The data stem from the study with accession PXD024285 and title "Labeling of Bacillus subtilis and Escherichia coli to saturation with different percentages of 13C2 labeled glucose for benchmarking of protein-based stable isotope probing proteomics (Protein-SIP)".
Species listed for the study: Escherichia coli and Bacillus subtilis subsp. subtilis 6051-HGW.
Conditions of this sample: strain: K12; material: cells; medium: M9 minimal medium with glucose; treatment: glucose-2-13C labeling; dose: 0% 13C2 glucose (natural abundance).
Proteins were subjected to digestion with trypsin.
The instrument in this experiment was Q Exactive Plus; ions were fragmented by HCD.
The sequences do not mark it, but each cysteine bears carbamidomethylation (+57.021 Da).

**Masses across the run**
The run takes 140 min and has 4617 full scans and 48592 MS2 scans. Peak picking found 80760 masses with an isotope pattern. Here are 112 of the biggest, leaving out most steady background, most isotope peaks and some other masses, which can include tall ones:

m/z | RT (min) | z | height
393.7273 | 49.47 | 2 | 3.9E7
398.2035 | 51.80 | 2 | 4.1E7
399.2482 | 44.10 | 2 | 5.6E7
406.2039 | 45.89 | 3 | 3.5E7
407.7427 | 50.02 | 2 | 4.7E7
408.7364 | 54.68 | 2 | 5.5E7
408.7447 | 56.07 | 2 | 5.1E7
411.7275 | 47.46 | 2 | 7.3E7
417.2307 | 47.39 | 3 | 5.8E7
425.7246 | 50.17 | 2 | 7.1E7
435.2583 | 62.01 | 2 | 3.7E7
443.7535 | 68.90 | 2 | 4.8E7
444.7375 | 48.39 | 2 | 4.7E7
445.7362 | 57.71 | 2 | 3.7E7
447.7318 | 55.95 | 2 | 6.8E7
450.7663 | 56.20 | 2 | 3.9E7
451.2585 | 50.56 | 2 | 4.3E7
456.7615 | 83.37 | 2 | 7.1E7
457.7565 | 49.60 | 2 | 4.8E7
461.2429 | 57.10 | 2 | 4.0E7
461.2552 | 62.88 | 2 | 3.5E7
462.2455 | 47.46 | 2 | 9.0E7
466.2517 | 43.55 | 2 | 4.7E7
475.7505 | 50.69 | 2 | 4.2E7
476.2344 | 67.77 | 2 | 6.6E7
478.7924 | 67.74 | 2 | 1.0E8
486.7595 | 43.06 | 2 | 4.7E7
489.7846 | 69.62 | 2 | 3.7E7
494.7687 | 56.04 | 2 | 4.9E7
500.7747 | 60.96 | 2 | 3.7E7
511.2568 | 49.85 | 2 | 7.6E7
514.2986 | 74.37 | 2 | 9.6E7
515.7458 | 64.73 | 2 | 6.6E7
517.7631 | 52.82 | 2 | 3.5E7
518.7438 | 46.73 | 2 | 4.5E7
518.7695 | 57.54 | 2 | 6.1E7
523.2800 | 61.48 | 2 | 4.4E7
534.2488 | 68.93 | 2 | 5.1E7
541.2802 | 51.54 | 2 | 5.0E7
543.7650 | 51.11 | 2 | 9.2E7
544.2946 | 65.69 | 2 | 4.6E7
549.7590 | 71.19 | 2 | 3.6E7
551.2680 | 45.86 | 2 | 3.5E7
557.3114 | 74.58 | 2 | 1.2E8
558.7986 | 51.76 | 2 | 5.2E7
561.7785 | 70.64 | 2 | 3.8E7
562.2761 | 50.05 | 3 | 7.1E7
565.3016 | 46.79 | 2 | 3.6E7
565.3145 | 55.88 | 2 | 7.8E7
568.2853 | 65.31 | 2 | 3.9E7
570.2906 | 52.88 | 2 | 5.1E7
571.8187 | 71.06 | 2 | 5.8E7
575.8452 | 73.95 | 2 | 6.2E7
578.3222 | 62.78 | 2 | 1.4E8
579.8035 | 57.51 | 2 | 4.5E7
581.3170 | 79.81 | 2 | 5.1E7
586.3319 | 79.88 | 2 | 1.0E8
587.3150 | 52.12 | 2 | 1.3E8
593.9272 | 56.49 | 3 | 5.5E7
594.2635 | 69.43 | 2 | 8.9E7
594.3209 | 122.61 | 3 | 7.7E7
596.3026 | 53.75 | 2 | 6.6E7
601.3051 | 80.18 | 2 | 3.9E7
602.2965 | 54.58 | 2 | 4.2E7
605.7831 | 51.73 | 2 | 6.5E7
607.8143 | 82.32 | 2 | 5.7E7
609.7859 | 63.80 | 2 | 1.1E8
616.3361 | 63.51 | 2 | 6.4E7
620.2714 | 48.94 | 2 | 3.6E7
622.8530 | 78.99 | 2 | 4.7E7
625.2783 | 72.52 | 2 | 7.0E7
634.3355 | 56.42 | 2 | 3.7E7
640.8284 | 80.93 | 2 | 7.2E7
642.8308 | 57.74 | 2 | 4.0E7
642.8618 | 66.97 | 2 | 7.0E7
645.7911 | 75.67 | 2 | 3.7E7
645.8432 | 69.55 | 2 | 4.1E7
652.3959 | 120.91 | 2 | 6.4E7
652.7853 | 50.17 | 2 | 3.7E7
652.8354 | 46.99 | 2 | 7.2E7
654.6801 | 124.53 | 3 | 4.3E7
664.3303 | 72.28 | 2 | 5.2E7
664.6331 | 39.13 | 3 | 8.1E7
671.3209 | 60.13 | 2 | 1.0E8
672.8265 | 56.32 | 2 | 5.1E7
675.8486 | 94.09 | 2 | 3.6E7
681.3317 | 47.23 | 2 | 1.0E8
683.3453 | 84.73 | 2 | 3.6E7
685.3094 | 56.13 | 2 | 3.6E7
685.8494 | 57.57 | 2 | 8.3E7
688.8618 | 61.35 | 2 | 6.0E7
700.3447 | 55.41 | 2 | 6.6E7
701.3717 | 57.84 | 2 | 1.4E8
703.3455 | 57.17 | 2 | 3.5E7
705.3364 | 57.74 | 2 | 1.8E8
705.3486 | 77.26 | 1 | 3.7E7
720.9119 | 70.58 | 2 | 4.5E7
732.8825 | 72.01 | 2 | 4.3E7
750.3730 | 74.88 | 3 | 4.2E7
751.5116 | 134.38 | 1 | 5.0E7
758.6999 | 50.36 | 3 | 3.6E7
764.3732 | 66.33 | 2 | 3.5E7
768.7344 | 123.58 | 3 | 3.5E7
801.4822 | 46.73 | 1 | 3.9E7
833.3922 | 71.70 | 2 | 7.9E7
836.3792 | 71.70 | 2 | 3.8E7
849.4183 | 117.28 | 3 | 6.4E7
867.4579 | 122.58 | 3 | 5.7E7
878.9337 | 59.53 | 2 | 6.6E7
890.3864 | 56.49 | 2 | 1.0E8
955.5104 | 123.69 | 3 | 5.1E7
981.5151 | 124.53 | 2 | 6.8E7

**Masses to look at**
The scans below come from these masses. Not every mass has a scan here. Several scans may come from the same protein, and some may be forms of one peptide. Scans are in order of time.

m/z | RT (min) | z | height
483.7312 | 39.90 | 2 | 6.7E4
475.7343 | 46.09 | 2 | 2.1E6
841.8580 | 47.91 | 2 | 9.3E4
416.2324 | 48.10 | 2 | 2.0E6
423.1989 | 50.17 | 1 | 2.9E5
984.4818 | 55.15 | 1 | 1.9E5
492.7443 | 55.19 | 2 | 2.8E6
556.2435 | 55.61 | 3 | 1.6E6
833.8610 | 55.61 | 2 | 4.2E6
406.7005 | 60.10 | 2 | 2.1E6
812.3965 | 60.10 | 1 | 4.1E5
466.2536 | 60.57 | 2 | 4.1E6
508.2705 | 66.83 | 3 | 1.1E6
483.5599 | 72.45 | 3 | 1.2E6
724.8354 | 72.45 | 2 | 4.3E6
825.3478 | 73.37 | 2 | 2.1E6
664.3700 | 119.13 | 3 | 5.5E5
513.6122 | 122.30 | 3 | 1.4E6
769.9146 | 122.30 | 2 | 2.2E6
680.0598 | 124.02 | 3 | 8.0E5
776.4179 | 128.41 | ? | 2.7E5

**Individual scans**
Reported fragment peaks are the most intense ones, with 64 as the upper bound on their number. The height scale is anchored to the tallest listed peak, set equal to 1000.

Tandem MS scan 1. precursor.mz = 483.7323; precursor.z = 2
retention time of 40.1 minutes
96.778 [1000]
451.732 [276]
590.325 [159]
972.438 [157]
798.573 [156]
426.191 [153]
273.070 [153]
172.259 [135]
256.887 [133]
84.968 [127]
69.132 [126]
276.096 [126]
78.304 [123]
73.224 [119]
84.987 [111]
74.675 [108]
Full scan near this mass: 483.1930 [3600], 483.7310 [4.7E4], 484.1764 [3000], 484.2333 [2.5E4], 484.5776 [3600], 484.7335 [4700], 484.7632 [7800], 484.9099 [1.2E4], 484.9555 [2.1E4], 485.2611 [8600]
Ranking: {"M[Oxidation]GATDQLSK": "90%"}
Marked peaks: 276.096 b(3) | 451.732 precursor-CH4SO(2+) | 590.325 y(5)

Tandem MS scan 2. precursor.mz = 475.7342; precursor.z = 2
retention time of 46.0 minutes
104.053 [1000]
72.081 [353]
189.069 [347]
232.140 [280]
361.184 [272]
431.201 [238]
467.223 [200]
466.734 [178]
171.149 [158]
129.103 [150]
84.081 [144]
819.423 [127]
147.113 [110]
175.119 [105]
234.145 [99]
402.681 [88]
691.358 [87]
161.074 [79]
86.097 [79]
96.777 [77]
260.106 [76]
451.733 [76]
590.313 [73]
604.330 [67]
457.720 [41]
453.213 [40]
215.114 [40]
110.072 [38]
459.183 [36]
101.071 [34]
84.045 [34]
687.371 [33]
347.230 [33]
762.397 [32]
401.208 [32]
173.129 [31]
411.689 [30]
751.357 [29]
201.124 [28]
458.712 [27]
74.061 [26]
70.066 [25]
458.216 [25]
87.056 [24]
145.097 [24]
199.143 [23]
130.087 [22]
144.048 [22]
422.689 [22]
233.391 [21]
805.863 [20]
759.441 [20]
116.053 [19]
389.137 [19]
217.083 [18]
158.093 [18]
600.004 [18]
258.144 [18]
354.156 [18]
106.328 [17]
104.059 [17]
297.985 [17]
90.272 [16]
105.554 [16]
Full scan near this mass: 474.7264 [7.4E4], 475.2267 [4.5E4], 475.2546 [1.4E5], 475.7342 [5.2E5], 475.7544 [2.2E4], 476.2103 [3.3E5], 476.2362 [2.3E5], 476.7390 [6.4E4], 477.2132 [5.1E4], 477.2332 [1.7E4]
Ranking: {"MGATDQLSK": "99%"}
Marked peaks: 74.061 immonium T | 84.045 immonium Q-NH3 | 84.081 immonium K-NH3 | 86.097 immonium L/I | 101.071 immonium Q | 104.053 immonium M | 129.103 y(1)-H2O | 130.087 y(1)-NH3 | 147.113 y(1) | 161.074 a(2) | 173.129 int. LS-CO | 189.069 b(2) | 201.124 int. LS | 217.083 int. TD | 234.145 y(2) | 260.106 b(3) | 347.230 y(3) | 401.208 y(8)-H2O(2+) | 466.734 precursor-H2O(2+) | 467.223 precursor-NH3(2+) | 590.313 y(5) | 691.358 y(6) | 762.397 y(7) | 819.423 y(8)

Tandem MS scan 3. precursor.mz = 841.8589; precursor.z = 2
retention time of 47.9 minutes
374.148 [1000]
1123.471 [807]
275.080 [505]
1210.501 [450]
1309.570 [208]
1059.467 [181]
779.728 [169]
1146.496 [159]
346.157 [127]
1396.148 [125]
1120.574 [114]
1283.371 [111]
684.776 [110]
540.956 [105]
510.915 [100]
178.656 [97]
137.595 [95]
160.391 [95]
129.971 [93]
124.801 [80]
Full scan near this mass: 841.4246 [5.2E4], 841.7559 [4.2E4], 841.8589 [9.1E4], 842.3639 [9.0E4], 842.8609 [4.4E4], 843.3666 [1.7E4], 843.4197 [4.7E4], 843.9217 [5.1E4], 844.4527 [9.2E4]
Ranking: {"CNVVSPGSTDTDM[Oxidation]QR": "90%"}
Marked peaks: 275.080 b(2) | 346.157 a(3) | 374.148 b(3) | 1059.467 y(10)-CH4SO | 1123.471 y(10) | 1146.496 y(11)-CH4SO | 1210.501 y(11) | 1309.570 y(12)

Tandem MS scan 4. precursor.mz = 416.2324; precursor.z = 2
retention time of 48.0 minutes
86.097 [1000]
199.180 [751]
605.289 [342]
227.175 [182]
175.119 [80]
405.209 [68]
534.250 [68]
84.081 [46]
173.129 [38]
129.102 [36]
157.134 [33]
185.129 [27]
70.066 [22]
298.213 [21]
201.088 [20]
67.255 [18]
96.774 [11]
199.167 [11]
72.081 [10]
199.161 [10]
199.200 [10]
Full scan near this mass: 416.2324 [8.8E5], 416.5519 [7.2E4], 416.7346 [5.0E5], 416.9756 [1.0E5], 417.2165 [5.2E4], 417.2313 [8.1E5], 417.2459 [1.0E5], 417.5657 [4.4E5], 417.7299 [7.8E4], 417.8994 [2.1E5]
Ranking: {"LLAETER": "50%", "LIAETER": "50%"}
I/L variants: identical fragment masses.
Marked peaks, assuming the first: 86.097 immonium L/I | 157.134 int. LA-CO | 175.119 y(1) | 185.129 int. LA | 199.180 a(2) | 201.088 int. AE | 227.175 b(2) | 298.213 b(3) | 405.209 y(3) | 534.250 y(4) | 605.289 y(5)

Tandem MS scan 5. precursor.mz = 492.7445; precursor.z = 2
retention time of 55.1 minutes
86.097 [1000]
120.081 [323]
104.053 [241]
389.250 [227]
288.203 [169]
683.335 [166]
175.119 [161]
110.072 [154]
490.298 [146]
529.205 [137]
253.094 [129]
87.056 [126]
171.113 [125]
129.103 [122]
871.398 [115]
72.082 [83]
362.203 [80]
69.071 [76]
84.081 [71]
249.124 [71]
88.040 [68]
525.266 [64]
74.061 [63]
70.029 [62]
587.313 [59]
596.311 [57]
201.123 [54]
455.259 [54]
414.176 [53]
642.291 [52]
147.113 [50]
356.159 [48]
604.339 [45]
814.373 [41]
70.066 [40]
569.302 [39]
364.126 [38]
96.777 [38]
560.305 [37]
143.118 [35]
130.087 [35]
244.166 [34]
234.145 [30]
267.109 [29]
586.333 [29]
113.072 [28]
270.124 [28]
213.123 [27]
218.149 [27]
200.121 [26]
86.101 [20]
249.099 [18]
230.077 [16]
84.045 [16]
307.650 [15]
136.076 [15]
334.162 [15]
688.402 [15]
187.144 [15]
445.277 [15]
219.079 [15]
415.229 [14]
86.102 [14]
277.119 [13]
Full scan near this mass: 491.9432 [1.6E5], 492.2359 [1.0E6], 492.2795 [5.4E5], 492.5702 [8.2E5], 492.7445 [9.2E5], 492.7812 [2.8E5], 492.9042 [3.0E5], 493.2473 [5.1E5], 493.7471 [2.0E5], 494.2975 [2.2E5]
Ranking: {"IGMSAYGASK": "99%"}
Marked peaks: 84.081 immonium K-NH3 | 86.097 immonium L/I | 104.053 immonium M | 129.103 y(1)-H2O | 130.087 y(1)-NH3 | 136.076 immonium Y | 143.118 a(2) | 147.113 y(1) | 171.113 b(2) | 234.145 y(2) | 362.203 y(4) | 525.266 y(5) | 683.335 y(7) | 814.373 y(8) | 871.398 y(9)
Probable second peptide in the scan: FEHDINDNTTIR, charge 3, m/z 492.24; its peaks: 175.119 y(1) | 277.119 b(2) | 288.203 y(2) | 389.250 y(3) | 414.176 b(3) | 490.298 y(4) | 529.205 b(4) | 604.339 y(5) | 642.291 b(5)

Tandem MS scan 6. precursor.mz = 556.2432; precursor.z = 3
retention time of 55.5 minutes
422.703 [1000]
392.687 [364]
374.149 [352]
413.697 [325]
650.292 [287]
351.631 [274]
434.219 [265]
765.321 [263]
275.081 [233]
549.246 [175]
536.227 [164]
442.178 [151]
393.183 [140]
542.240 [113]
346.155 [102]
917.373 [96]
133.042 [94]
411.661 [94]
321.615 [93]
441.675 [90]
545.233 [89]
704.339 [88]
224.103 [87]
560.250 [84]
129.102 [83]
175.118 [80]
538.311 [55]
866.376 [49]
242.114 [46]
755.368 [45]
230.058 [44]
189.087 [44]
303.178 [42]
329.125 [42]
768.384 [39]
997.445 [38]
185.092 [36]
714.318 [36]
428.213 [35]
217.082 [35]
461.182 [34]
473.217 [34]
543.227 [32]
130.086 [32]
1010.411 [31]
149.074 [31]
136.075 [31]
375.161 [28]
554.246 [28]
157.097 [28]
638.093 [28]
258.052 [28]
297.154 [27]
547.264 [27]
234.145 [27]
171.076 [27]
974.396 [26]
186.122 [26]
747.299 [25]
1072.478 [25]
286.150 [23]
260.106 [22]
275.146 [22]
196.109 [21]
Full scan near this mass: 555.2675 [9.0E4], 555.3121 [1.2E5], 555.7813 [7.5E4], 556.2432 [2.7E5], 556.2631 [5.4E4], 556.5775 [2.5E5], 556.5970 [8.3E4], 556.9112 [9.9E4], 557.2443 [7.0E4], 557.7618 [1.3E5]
Ranking: {"CNVVSPGSTDTDMQR": "99%"}
Marked peaks: 133.042 a(1) | 175.118 y(1) | 224.103 int. SPG-H2O | 242.114 int. SPG | 258.052 b(2)-NH3 | 275.081 b(2) | 286.150 y(2)-NH3 | 303.178 y(2) | 346.155 a(3) | 374.149 b(3) | 434.219 y(3) | 473.217 b(4) | 542.240 b(5)-H2O | 543.227 b(5)-NH3 | 545.233 y(10)-H2O(2+) | 549.246 y(4) | 554.246 y(10)(2+) | 560.250 b(5) | 650.292 y(5) | 714.318 b(7) | 765.321 y(6) | 866.376 y(7) | 1010.411 y(9)

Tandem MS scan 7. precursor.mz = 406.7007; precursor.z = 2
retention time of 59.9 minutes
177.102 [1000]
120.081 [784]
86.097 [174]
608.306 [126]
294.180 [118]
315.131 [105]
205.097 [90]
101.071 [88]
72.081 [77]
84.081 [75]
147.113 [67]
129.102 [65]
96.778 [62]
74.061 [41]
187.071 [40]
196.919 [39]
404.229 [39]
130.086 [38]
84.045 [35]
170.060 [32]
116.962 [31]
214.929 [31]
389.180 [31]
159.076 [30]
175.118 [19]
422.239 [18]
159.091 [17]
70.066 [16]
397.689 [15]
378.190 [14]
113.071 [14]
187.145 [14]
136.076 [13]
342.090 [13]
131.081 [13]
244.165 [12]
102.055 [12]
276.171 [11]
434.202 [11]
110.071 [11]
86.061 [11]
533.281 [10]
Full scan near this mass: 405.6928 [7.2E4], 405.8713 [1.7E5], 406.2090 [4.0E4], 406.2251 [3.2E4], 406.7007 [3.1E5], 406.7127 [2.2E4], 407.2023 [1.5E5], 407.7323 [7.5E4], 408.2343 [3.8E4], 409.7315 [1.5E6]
Ranking: {"GFGEQFK": "99%"}
Marked peaks: 84.045 immonium E-H2O | 84.081 immonium K-NH3 | 101.071 immonium Q | 102.055 immonium E | 120.081 immonium F | 129.102 y(1)-H2O | 130.086 y(1)-NH3 | 147.113 y(1) | 159.076 int. GE-CO | 177.102 a(2) | 187.071 int. GE | 205.097 b(2) | 276.171 y(2)-H2O | 294.180 y(2) | 315.131 int. GEQ | 378.190 y(6)(2+) | 404.229 y(3)-H2O | 422.239 y(3) | 608.306 y(5)

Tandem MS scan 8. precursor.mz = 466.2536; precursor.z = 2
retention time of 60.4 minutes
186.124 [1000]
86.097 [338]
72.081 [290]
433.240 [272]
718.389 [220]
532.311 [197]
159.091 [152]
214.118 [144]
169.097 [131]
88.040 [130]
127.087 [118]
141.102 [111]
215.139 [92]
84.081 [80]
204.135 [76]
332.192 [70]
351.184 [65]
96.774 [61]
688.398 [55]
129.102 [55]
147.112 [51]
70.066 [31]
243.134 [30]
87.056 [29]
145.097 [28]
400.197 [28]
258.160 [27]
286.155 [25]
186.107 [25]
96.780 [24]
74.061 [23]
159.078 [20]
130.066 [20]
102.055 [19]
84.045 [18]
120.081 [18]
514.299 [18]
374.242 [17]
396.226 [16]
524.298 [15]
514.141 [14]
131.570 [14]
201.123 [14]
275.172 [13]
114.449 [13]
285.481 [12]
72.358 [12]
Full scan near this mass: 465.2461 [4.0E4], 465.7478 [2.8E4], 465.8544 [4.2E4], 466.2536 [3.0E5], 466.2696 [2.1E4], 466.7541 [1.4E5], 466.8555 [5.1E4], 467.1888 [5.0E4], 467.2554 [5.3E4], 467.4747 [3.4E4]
Ranking: {"NVWVTGAGK": "99%"}
Marked peaks: 72.081 immonium V | 74.061 immonium T | 84.081 immonium K-NH3 | 87.056 a(1) | 129.102 y(1)-H2O | 147.112 y(1) | 159.091 immonium W | 186.124 a(2) | 201.123 int. VT | 204.135 y(2) | 214.118 b(2) | 258.160 int. VW-CO | 275.172 y(3) | 286.155 int. VW | 332.192 y(4) | 351.184 y(7)-NH3(2+) | 400.197 b(3) | 433.240 y(5) | 514.299 y(6)-H2O | 532.311 y(6) | 718.389 y(7)

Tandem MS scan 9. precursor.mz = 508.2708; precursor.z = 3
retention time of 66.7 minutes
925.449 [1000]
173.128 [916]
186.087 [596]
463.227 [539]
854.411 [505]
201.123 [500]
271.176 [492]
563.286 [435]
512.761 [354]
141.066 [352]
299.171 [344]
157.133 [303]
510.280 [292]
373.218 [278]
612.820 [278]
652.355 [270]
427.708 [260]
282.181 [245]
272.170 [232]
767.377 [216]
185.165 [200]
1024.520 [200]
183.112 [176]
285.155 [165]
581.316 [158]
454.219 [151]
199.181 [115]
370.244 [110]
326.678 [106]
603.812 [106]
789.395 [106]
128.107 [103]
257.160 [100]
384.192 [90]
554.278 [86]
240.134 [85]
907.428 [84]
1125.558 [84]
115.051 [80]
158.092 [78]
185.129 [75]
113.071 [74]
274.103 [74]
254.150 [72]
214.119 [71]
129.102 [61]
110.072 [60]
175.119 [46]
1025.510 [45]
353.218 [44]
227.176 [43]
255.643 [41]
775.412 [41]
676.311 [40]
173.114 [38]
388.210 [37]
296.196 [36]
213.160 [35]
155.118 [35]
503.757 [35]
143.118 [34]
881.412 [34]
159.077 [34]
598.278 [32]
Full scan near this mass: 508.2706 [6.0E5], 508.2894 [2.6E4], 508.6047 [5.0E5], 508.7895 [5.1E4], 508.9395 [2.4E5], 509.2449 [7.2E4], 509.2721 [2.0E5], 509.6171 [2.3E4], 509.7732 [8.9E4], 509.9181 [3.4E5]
Ranking: {"GGAIVTVASDAAHTPR": "99%"}
Marked peaks: 110.072 immonium H | 115.051 b(2) | 141.066 int. AS-H2O | 157.133 int. AI-CO | 158.092 a(3) | 159.077 int. AS | 173.128 int. VT-CO | 175.119 y(1) | 183.112 int. VT-H2O | 185.129 int. AI | 185.165 int. IV-CO | 186.087 b(3) | 201.123 int. VT | 213.160 int. IV | 255.643 y(4)(2+) | 271.176 a(4) | 272.170 y(2) | 274.103 int. ASD | 299.171 b(4) | 326.678 y(6)(2+) | 373.218 y(3) | 384.192 y(7)(2+) | 427.708 y(8)(2+) | 454.219 y(9)-H2O(2+) | 463.227 y(9)(2+) | 503.757 y(10)-H2O(2+) | 510.280 y(4) | 512.761 y(10)(2+) | 554.278 y(11)-H2O(2+) | 563.286 y(11)(2+) | 581.316 y(5) | 603.812 y(12)-H2O(2+) | 612.820 y(12)(2+) | 652.355 y(6) | 767.377 y(7) | 854.411 y(8) | 907.428 y(9)-H2O | 925.449 y(9) | 1024.520 y(10) | 1125.558 y(11)

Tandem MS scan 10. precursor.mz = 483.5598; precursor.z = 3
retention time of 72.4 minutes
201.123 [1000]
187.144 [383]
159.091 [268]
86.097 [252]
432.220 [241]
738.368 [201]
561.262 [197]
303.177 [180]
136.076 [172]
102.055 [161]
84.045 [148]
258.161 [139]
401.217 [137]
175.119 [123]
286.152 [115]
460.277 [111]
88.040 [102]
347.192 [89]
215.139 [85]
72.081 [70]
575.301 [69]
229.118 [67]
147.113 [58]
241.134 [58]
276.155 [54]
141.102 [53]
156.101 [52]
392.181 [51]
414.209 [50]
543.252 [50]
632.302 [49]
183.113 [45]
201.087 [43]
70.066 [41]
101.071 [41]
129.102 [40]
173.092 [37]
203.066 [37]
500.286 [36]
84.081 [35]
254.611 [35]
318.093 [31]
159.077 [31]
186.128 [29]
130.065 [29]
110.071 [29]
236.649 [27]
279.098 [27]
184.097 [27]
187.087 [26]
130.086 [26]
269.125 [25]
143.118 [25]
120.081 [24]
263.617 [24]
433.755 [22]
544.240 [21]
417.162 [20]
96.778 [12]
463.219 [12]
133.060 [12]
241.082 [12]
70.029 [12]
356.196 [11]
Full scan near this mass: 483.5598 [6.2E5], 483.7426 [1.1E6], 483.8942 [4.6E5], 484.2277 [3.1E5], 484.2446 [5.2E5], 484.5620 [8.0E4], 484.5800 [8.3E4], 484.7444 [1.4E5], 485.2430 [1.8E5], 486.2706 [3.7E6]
Ranking: {"TLWVSDDAEEQR": "99%"}
Marked peaks: 72.081 immonium V | 84.045 immonium E-H2O | 86.097 immonium L/I | 88.040 immonium D | 101.071 immonium Q | 102.055 immonium E | 159.091 immonium W | 175.119 y(1) | 187.144 a(2) | 215.139 b(2) | 286.152 y(2)-NH3 | 303.177 y(2) | 318.093 int. SDD | 401.217 b(3) | 414.209 y(3)-H2O | 417.162 int. VSDD | 432.220 y(3) | 500.286 b(4) | 543.252 y(4)-H2O | 544.240 y(4)-NH3 | 561.262 y(4) | 632.302 y(5)
Probable second peptide in the scan: DIYDIAEK, charge 2, m/z 483.74; its peaks: 147.113 y(1) | 229.118 b(2) | 276.155 y(2) | 347.192 y(3) | 392.181 b(3) | 460.277 y(4) | 575.301 y(5) | 738.368 y(6)

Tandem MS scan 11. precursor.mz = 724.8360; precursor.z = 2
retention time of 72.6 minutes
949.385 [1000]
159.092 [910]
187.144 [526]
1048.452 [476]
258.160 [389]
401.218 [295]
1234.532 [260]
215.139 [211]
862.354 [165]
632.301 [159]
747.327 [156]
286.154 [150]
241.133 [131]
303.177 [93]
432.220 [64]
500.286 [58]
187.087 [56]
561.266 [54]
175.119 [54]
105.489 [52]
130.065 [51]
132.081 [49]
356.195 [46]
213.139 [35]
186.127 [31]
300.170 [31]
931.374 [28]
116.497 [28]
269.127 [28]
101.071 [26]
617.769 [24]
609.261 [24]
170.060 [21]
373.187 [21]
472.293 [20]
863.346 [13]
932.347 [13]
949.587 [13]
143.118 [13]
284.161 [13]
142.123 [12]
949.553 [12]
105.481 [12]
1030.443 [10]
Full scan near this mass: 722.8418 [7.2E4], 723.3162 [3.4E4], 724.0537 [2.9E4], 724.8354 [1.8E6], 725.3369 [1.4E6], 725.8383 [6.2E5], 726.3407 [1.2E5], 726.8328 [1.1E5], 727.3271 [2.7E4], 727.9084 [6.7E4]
Same neutral mass as scan 10, at another charge and at about the same time. Shared peaks include scan 10's b(2), b(3), b(4), y(1), y(2), y(3), y(4) and y(5).
Ranking: {"TLWVSDDAEEQR": "99%"}
Marked peaks: 101.071 immonium Q | 159.092 immonium W | 175.119 y(1) | 187.144 a(2) | 215.139 b(2) | 286.154 y(2)-NH3 | 300.170 int. LW | 303.177 y(2) | 373.187 int. WVS | 401.218 b(3) | 432.220 y(3) | 472.293 a(4) | 500.286 b(4) | 561.266 y(4) | 609.261 y(10)-NH3(2+) | 617.769 y(10)(2+) | 632.301 y(5) | 747.327 y(6) | 862.354 y(7) | 931.374 y(8)-H2O | 949.385 y(8) | 1030.443 y(9)-H2O | 1048.452 y(9) | 1234.532 y(10)

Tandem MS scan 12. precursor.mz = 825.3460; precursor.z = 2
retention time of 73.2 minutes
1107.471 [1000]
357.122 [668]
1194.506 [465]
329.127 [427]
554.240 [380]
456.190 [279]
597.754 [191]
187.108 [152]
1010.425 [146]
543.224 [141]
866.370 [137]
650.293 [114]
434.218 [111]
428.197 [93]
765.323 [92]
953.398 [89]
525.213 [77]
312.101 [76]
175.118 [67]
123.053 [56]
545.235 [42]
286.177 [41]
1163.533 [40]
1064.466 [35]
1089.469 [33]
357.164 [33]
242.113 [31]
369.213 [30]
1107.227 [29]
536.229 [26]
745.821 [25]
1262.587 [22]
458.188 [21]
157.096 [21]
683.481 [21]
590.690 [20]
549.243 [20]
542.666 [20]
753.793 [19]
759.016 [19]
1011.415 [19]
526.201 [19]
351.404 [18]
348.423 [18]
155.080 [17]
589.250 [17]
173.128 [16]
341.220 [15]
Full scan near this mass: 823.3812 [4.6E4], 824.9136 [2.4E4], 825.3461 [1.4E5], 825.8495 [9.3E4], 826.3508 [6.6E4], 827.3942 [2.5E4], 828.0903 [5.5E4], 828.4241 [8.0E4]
Against scan 6, the neutral mass is about 17.03 Da lighter. The peaks in common include scan 6's y(1), y(3), y(4), y(5), y(6), y(7), y(9) and y(10)(2+). Shifted by that mass: that scan's b(3) to 357.122, b(4) to 456.190, b(5) to 543.224.
Ranking: {"CN[Ammonia-loss]VVSPGSTDTDMQR": "75%"}
Marked peaks: 155.080 int. PG | 175.118 y(1) | 187.108 int. VS | 242.113 int. SPG | 286.177 int. VVS | 329.127 a(3) | 357.122 b(3) | 428.197 a(4) | 434.218 y(3) | 456.190 b(4) | 458.188 int. PGSTD | 525.213 b(5)-H2O | 526.201 b(5)-NH3 | 543.224 b(5) | 545.235 y(10)-H2O(2+) | 549.243 y(4) | 554.240 y(10)(2+) | 589.250 y(11)-NH3(2+) | 597.754 y(11)(2+) | 650.293 y(5) | 765.323 y(6) | 866.370 y(7) | 953.398 y(8) | 1010.425 y(9) | 1089.469 y(10)-H2O | 1107.471 y(10) | 1194.506 y(11)

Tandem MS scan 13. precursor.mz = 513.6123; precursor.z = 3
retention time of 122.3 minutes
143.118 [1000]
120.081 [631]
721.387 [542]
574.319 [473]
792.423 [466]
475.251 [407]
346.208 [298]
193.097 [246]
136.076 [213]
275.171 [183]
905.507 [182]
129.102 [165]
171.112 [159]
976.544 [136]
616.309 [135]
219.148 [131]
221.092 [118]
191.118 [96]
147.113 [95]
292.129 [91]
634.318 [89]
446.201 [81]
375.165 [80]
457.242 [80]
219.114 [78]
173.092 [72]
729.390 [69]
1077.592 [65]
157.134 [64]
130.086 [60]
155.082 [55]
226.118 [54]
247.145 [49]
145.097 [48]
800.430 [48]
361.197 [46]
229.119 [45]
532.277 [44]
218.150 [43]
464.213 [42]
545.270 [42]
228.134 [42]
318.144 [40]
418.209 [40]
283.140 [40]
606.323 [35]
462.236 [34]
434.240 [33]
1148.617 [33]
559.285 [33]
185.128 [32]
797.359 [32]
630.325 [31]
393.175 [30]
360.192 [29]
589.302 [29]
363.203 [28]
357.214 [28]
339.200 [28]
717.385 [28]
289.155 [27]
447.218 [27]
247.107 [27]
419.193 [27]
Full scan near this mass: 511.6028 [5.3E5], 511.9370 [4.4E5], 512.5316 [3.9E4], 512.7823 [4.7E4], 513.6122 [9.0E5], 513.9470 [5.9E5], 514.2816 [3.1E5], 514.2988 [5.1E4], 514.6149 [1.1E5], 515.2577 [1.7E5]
Ranking: {"GIGYATALAFVEAGAK": "99%"}
Marked peaks: 120.081 immonium F | 129.102 y(1)-H2O | 130.086 y(1)-NH3 | 136.076 immonium Y | 143.118 a(2) | 145.097 int. AT-CO | 147.113 y(1) | 155.082 int. AT-H2O | 157.134 int. AL-CO | 171.112 b(2) | 173.092 int. AT | 185.128 int. AL | 191.118 int. AF-CO | 193.097 int. GY-CO | 218.150 y(2) | 219.114 int. AF | 219.148 int. FV-CO | 221.092 int. GY | 228.134 b(3) | 229.119 int. VE | 247.145 int. FV | 275.171 y(3) | 292.129 int. GYA | 346.208 y(4) | 357.214 int. ATAL | 361.197 y(7)(2+) | 393.175 int. GYAT | 434.240 a(5) | 457.242 y(5)-H2O | 462.236 b(5) | 475.251 y(5) | 545.270 b(6)-H2O | 574.319 y(6) | 606.323 a(7) | 616.309 b(7)-H2O | 634.318 b(7) | 721.387 y(7) | 729.390 b(8)-H2O | 792.423 y(8) | 800.430 b(9)-H2O | 905.507 y(9) | 976.544 y(10) | 1077.592 y(11)

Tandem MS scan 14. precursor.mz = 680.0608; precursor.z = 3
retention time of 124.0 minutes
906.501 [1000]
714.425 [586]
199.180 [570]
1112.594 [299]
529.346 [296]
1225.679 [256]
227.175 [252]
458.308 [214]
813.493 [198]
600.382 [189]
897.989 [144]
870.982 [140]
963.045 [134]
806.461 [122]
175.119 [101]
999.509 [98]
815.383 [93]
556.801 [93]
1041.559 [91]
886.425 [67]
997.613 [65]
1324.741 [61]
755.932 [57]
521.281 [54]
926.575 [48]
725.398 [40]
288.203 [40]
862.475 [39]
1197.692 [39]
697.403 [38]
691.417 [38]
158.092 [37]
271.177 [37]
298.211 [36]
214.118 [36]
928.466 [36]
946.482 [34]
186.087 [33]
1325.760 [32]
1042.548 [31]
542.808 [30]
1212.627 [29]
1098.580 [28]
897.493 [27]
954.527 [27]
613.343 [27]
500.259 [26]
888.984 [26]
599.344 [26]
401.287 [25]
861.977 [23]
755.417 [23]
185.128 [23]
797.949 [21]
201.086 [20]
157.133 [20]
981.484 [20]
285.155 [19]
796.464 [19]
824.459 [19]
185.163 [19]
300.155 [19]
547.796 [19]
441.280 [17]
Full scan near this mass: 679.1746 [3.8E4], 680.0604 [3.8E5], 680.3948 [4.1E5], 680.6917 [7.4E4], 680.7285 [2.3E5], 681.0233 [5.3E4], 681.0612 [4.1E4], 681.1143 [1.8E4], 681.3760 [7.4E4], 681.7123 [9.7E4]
Ranking: {"LLAETERLDALVNAAGILR": "99%"}
Marked peaks: 157.133 int. LA-CO | 158.092 y(1)-NH3 | 175.119 y(1) | 185.128 int. LA | 186.087 int. NA | 199.180 a(2) | 201.086 int. AE | 214.118 int. VN | 227.175 b(2) | 271.177 y(2)-NH3 | 285.155 int. VNA | 288.203 y(2) | 298.211 b(3) | 300.155 int. LDA | 401.287 y(3) | 441.280 y(4)-NH3 | 458.308 y(4) | 521.281 b(9)(2+) | 529.346 y(5) | 547.796 b(10)-H2O(2+) | 556.801 b(10)(2+) | 600.382 y(6) | 613.343 b(11)(2+) | 691.417 y(13)(2+) | 697.403 y(7)-NH3 | 714.425 y(7) | 755.417 b(14)(2+) | 755.932 y(14)(2+) | 796.464 y(8)-NH3 | 797.949 y(15)-NH3(2+) | 806.461 y(15)(2+) | 813.493 y(8) | 861.977 y(16)-H2O(2+) | 862.475 y(16)-NH3(2+) | 870.982 y(16)(2+) | 897.493 y(17)-H2O(2+) | 897.989 y(17)-NH3(2+) | 906.501 y(17)(2+) | 926.575 y(9) | 954.527 y(18)-NH3(2+) | 963.045 y(18)(2+) | 997.613 y(10) | 1041.559 b(9) | 1112.594 b(10) | 1225.679 b(11) | 1324.741 b(12)

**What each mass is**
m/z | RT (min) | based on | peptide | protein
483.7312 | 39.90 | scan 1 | M[Oxidation]GATDQLSK | entA
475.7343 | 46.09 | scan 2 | MGATDQLSK | entA
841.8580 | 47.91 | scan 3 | CNVVSPGSTDTDM[Oxidation]QR | entA
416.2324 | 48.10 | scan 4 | LLAETER (I or L uncertain) | entA (or a close relative)
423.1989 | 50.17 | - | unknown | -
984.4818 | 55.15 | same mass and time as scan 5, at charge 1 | IGMSAYGASK | entA
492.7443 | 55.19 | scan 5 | IGMSAYGASK | entA
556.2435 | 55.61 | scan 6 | CNVVSPGSTDTDMQR | entA
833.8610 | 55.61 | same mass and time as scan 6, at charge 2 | CNVVSPGSTDTDMQR | entA
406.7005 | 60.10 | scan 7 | GFGEQFK | entA
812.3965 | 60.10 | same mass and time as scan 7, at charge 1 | GFGEQFK | entA
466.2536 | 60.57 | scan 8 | NVWVTGAGK | entA
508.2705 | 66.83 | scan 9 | GGAIVTVASDAAHTPR | entA
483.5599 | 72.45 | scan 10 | TLWVSDDAEEQR | entA
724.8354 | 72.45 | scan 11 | TLWVSDDAEEQR | entA
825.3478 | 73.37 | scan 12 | CN[Ammonia-loss]VVSPGSTDTDMQR (uncertain) | entA, if the peptide is right
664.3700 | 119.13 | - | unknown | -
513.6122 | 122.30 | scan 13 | GIGYATALAFVEAGAK | entA
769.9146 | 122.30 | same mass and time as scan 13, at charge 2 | GIGYATALAFVEAGAK | entA
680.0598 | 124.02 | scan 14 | LLAETERLDALVNAAGILR | entA
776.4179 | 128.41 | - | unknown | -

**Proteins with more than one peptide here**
- Scans 1, 2, 3, 4, 5, 6, 7, 8, 9, 10, 11, 13 and 14: 10 peptides of 2,3-dihydro-2,3-dihydroxybenzoate dehydrogenase (entA, P15047). These scans cover residues 7-31, 66-93, 123-148, 169-195 and 198-204 of its 248 residues. 1 of the peptides could also come from a close relative. Scan 12 may belong here too.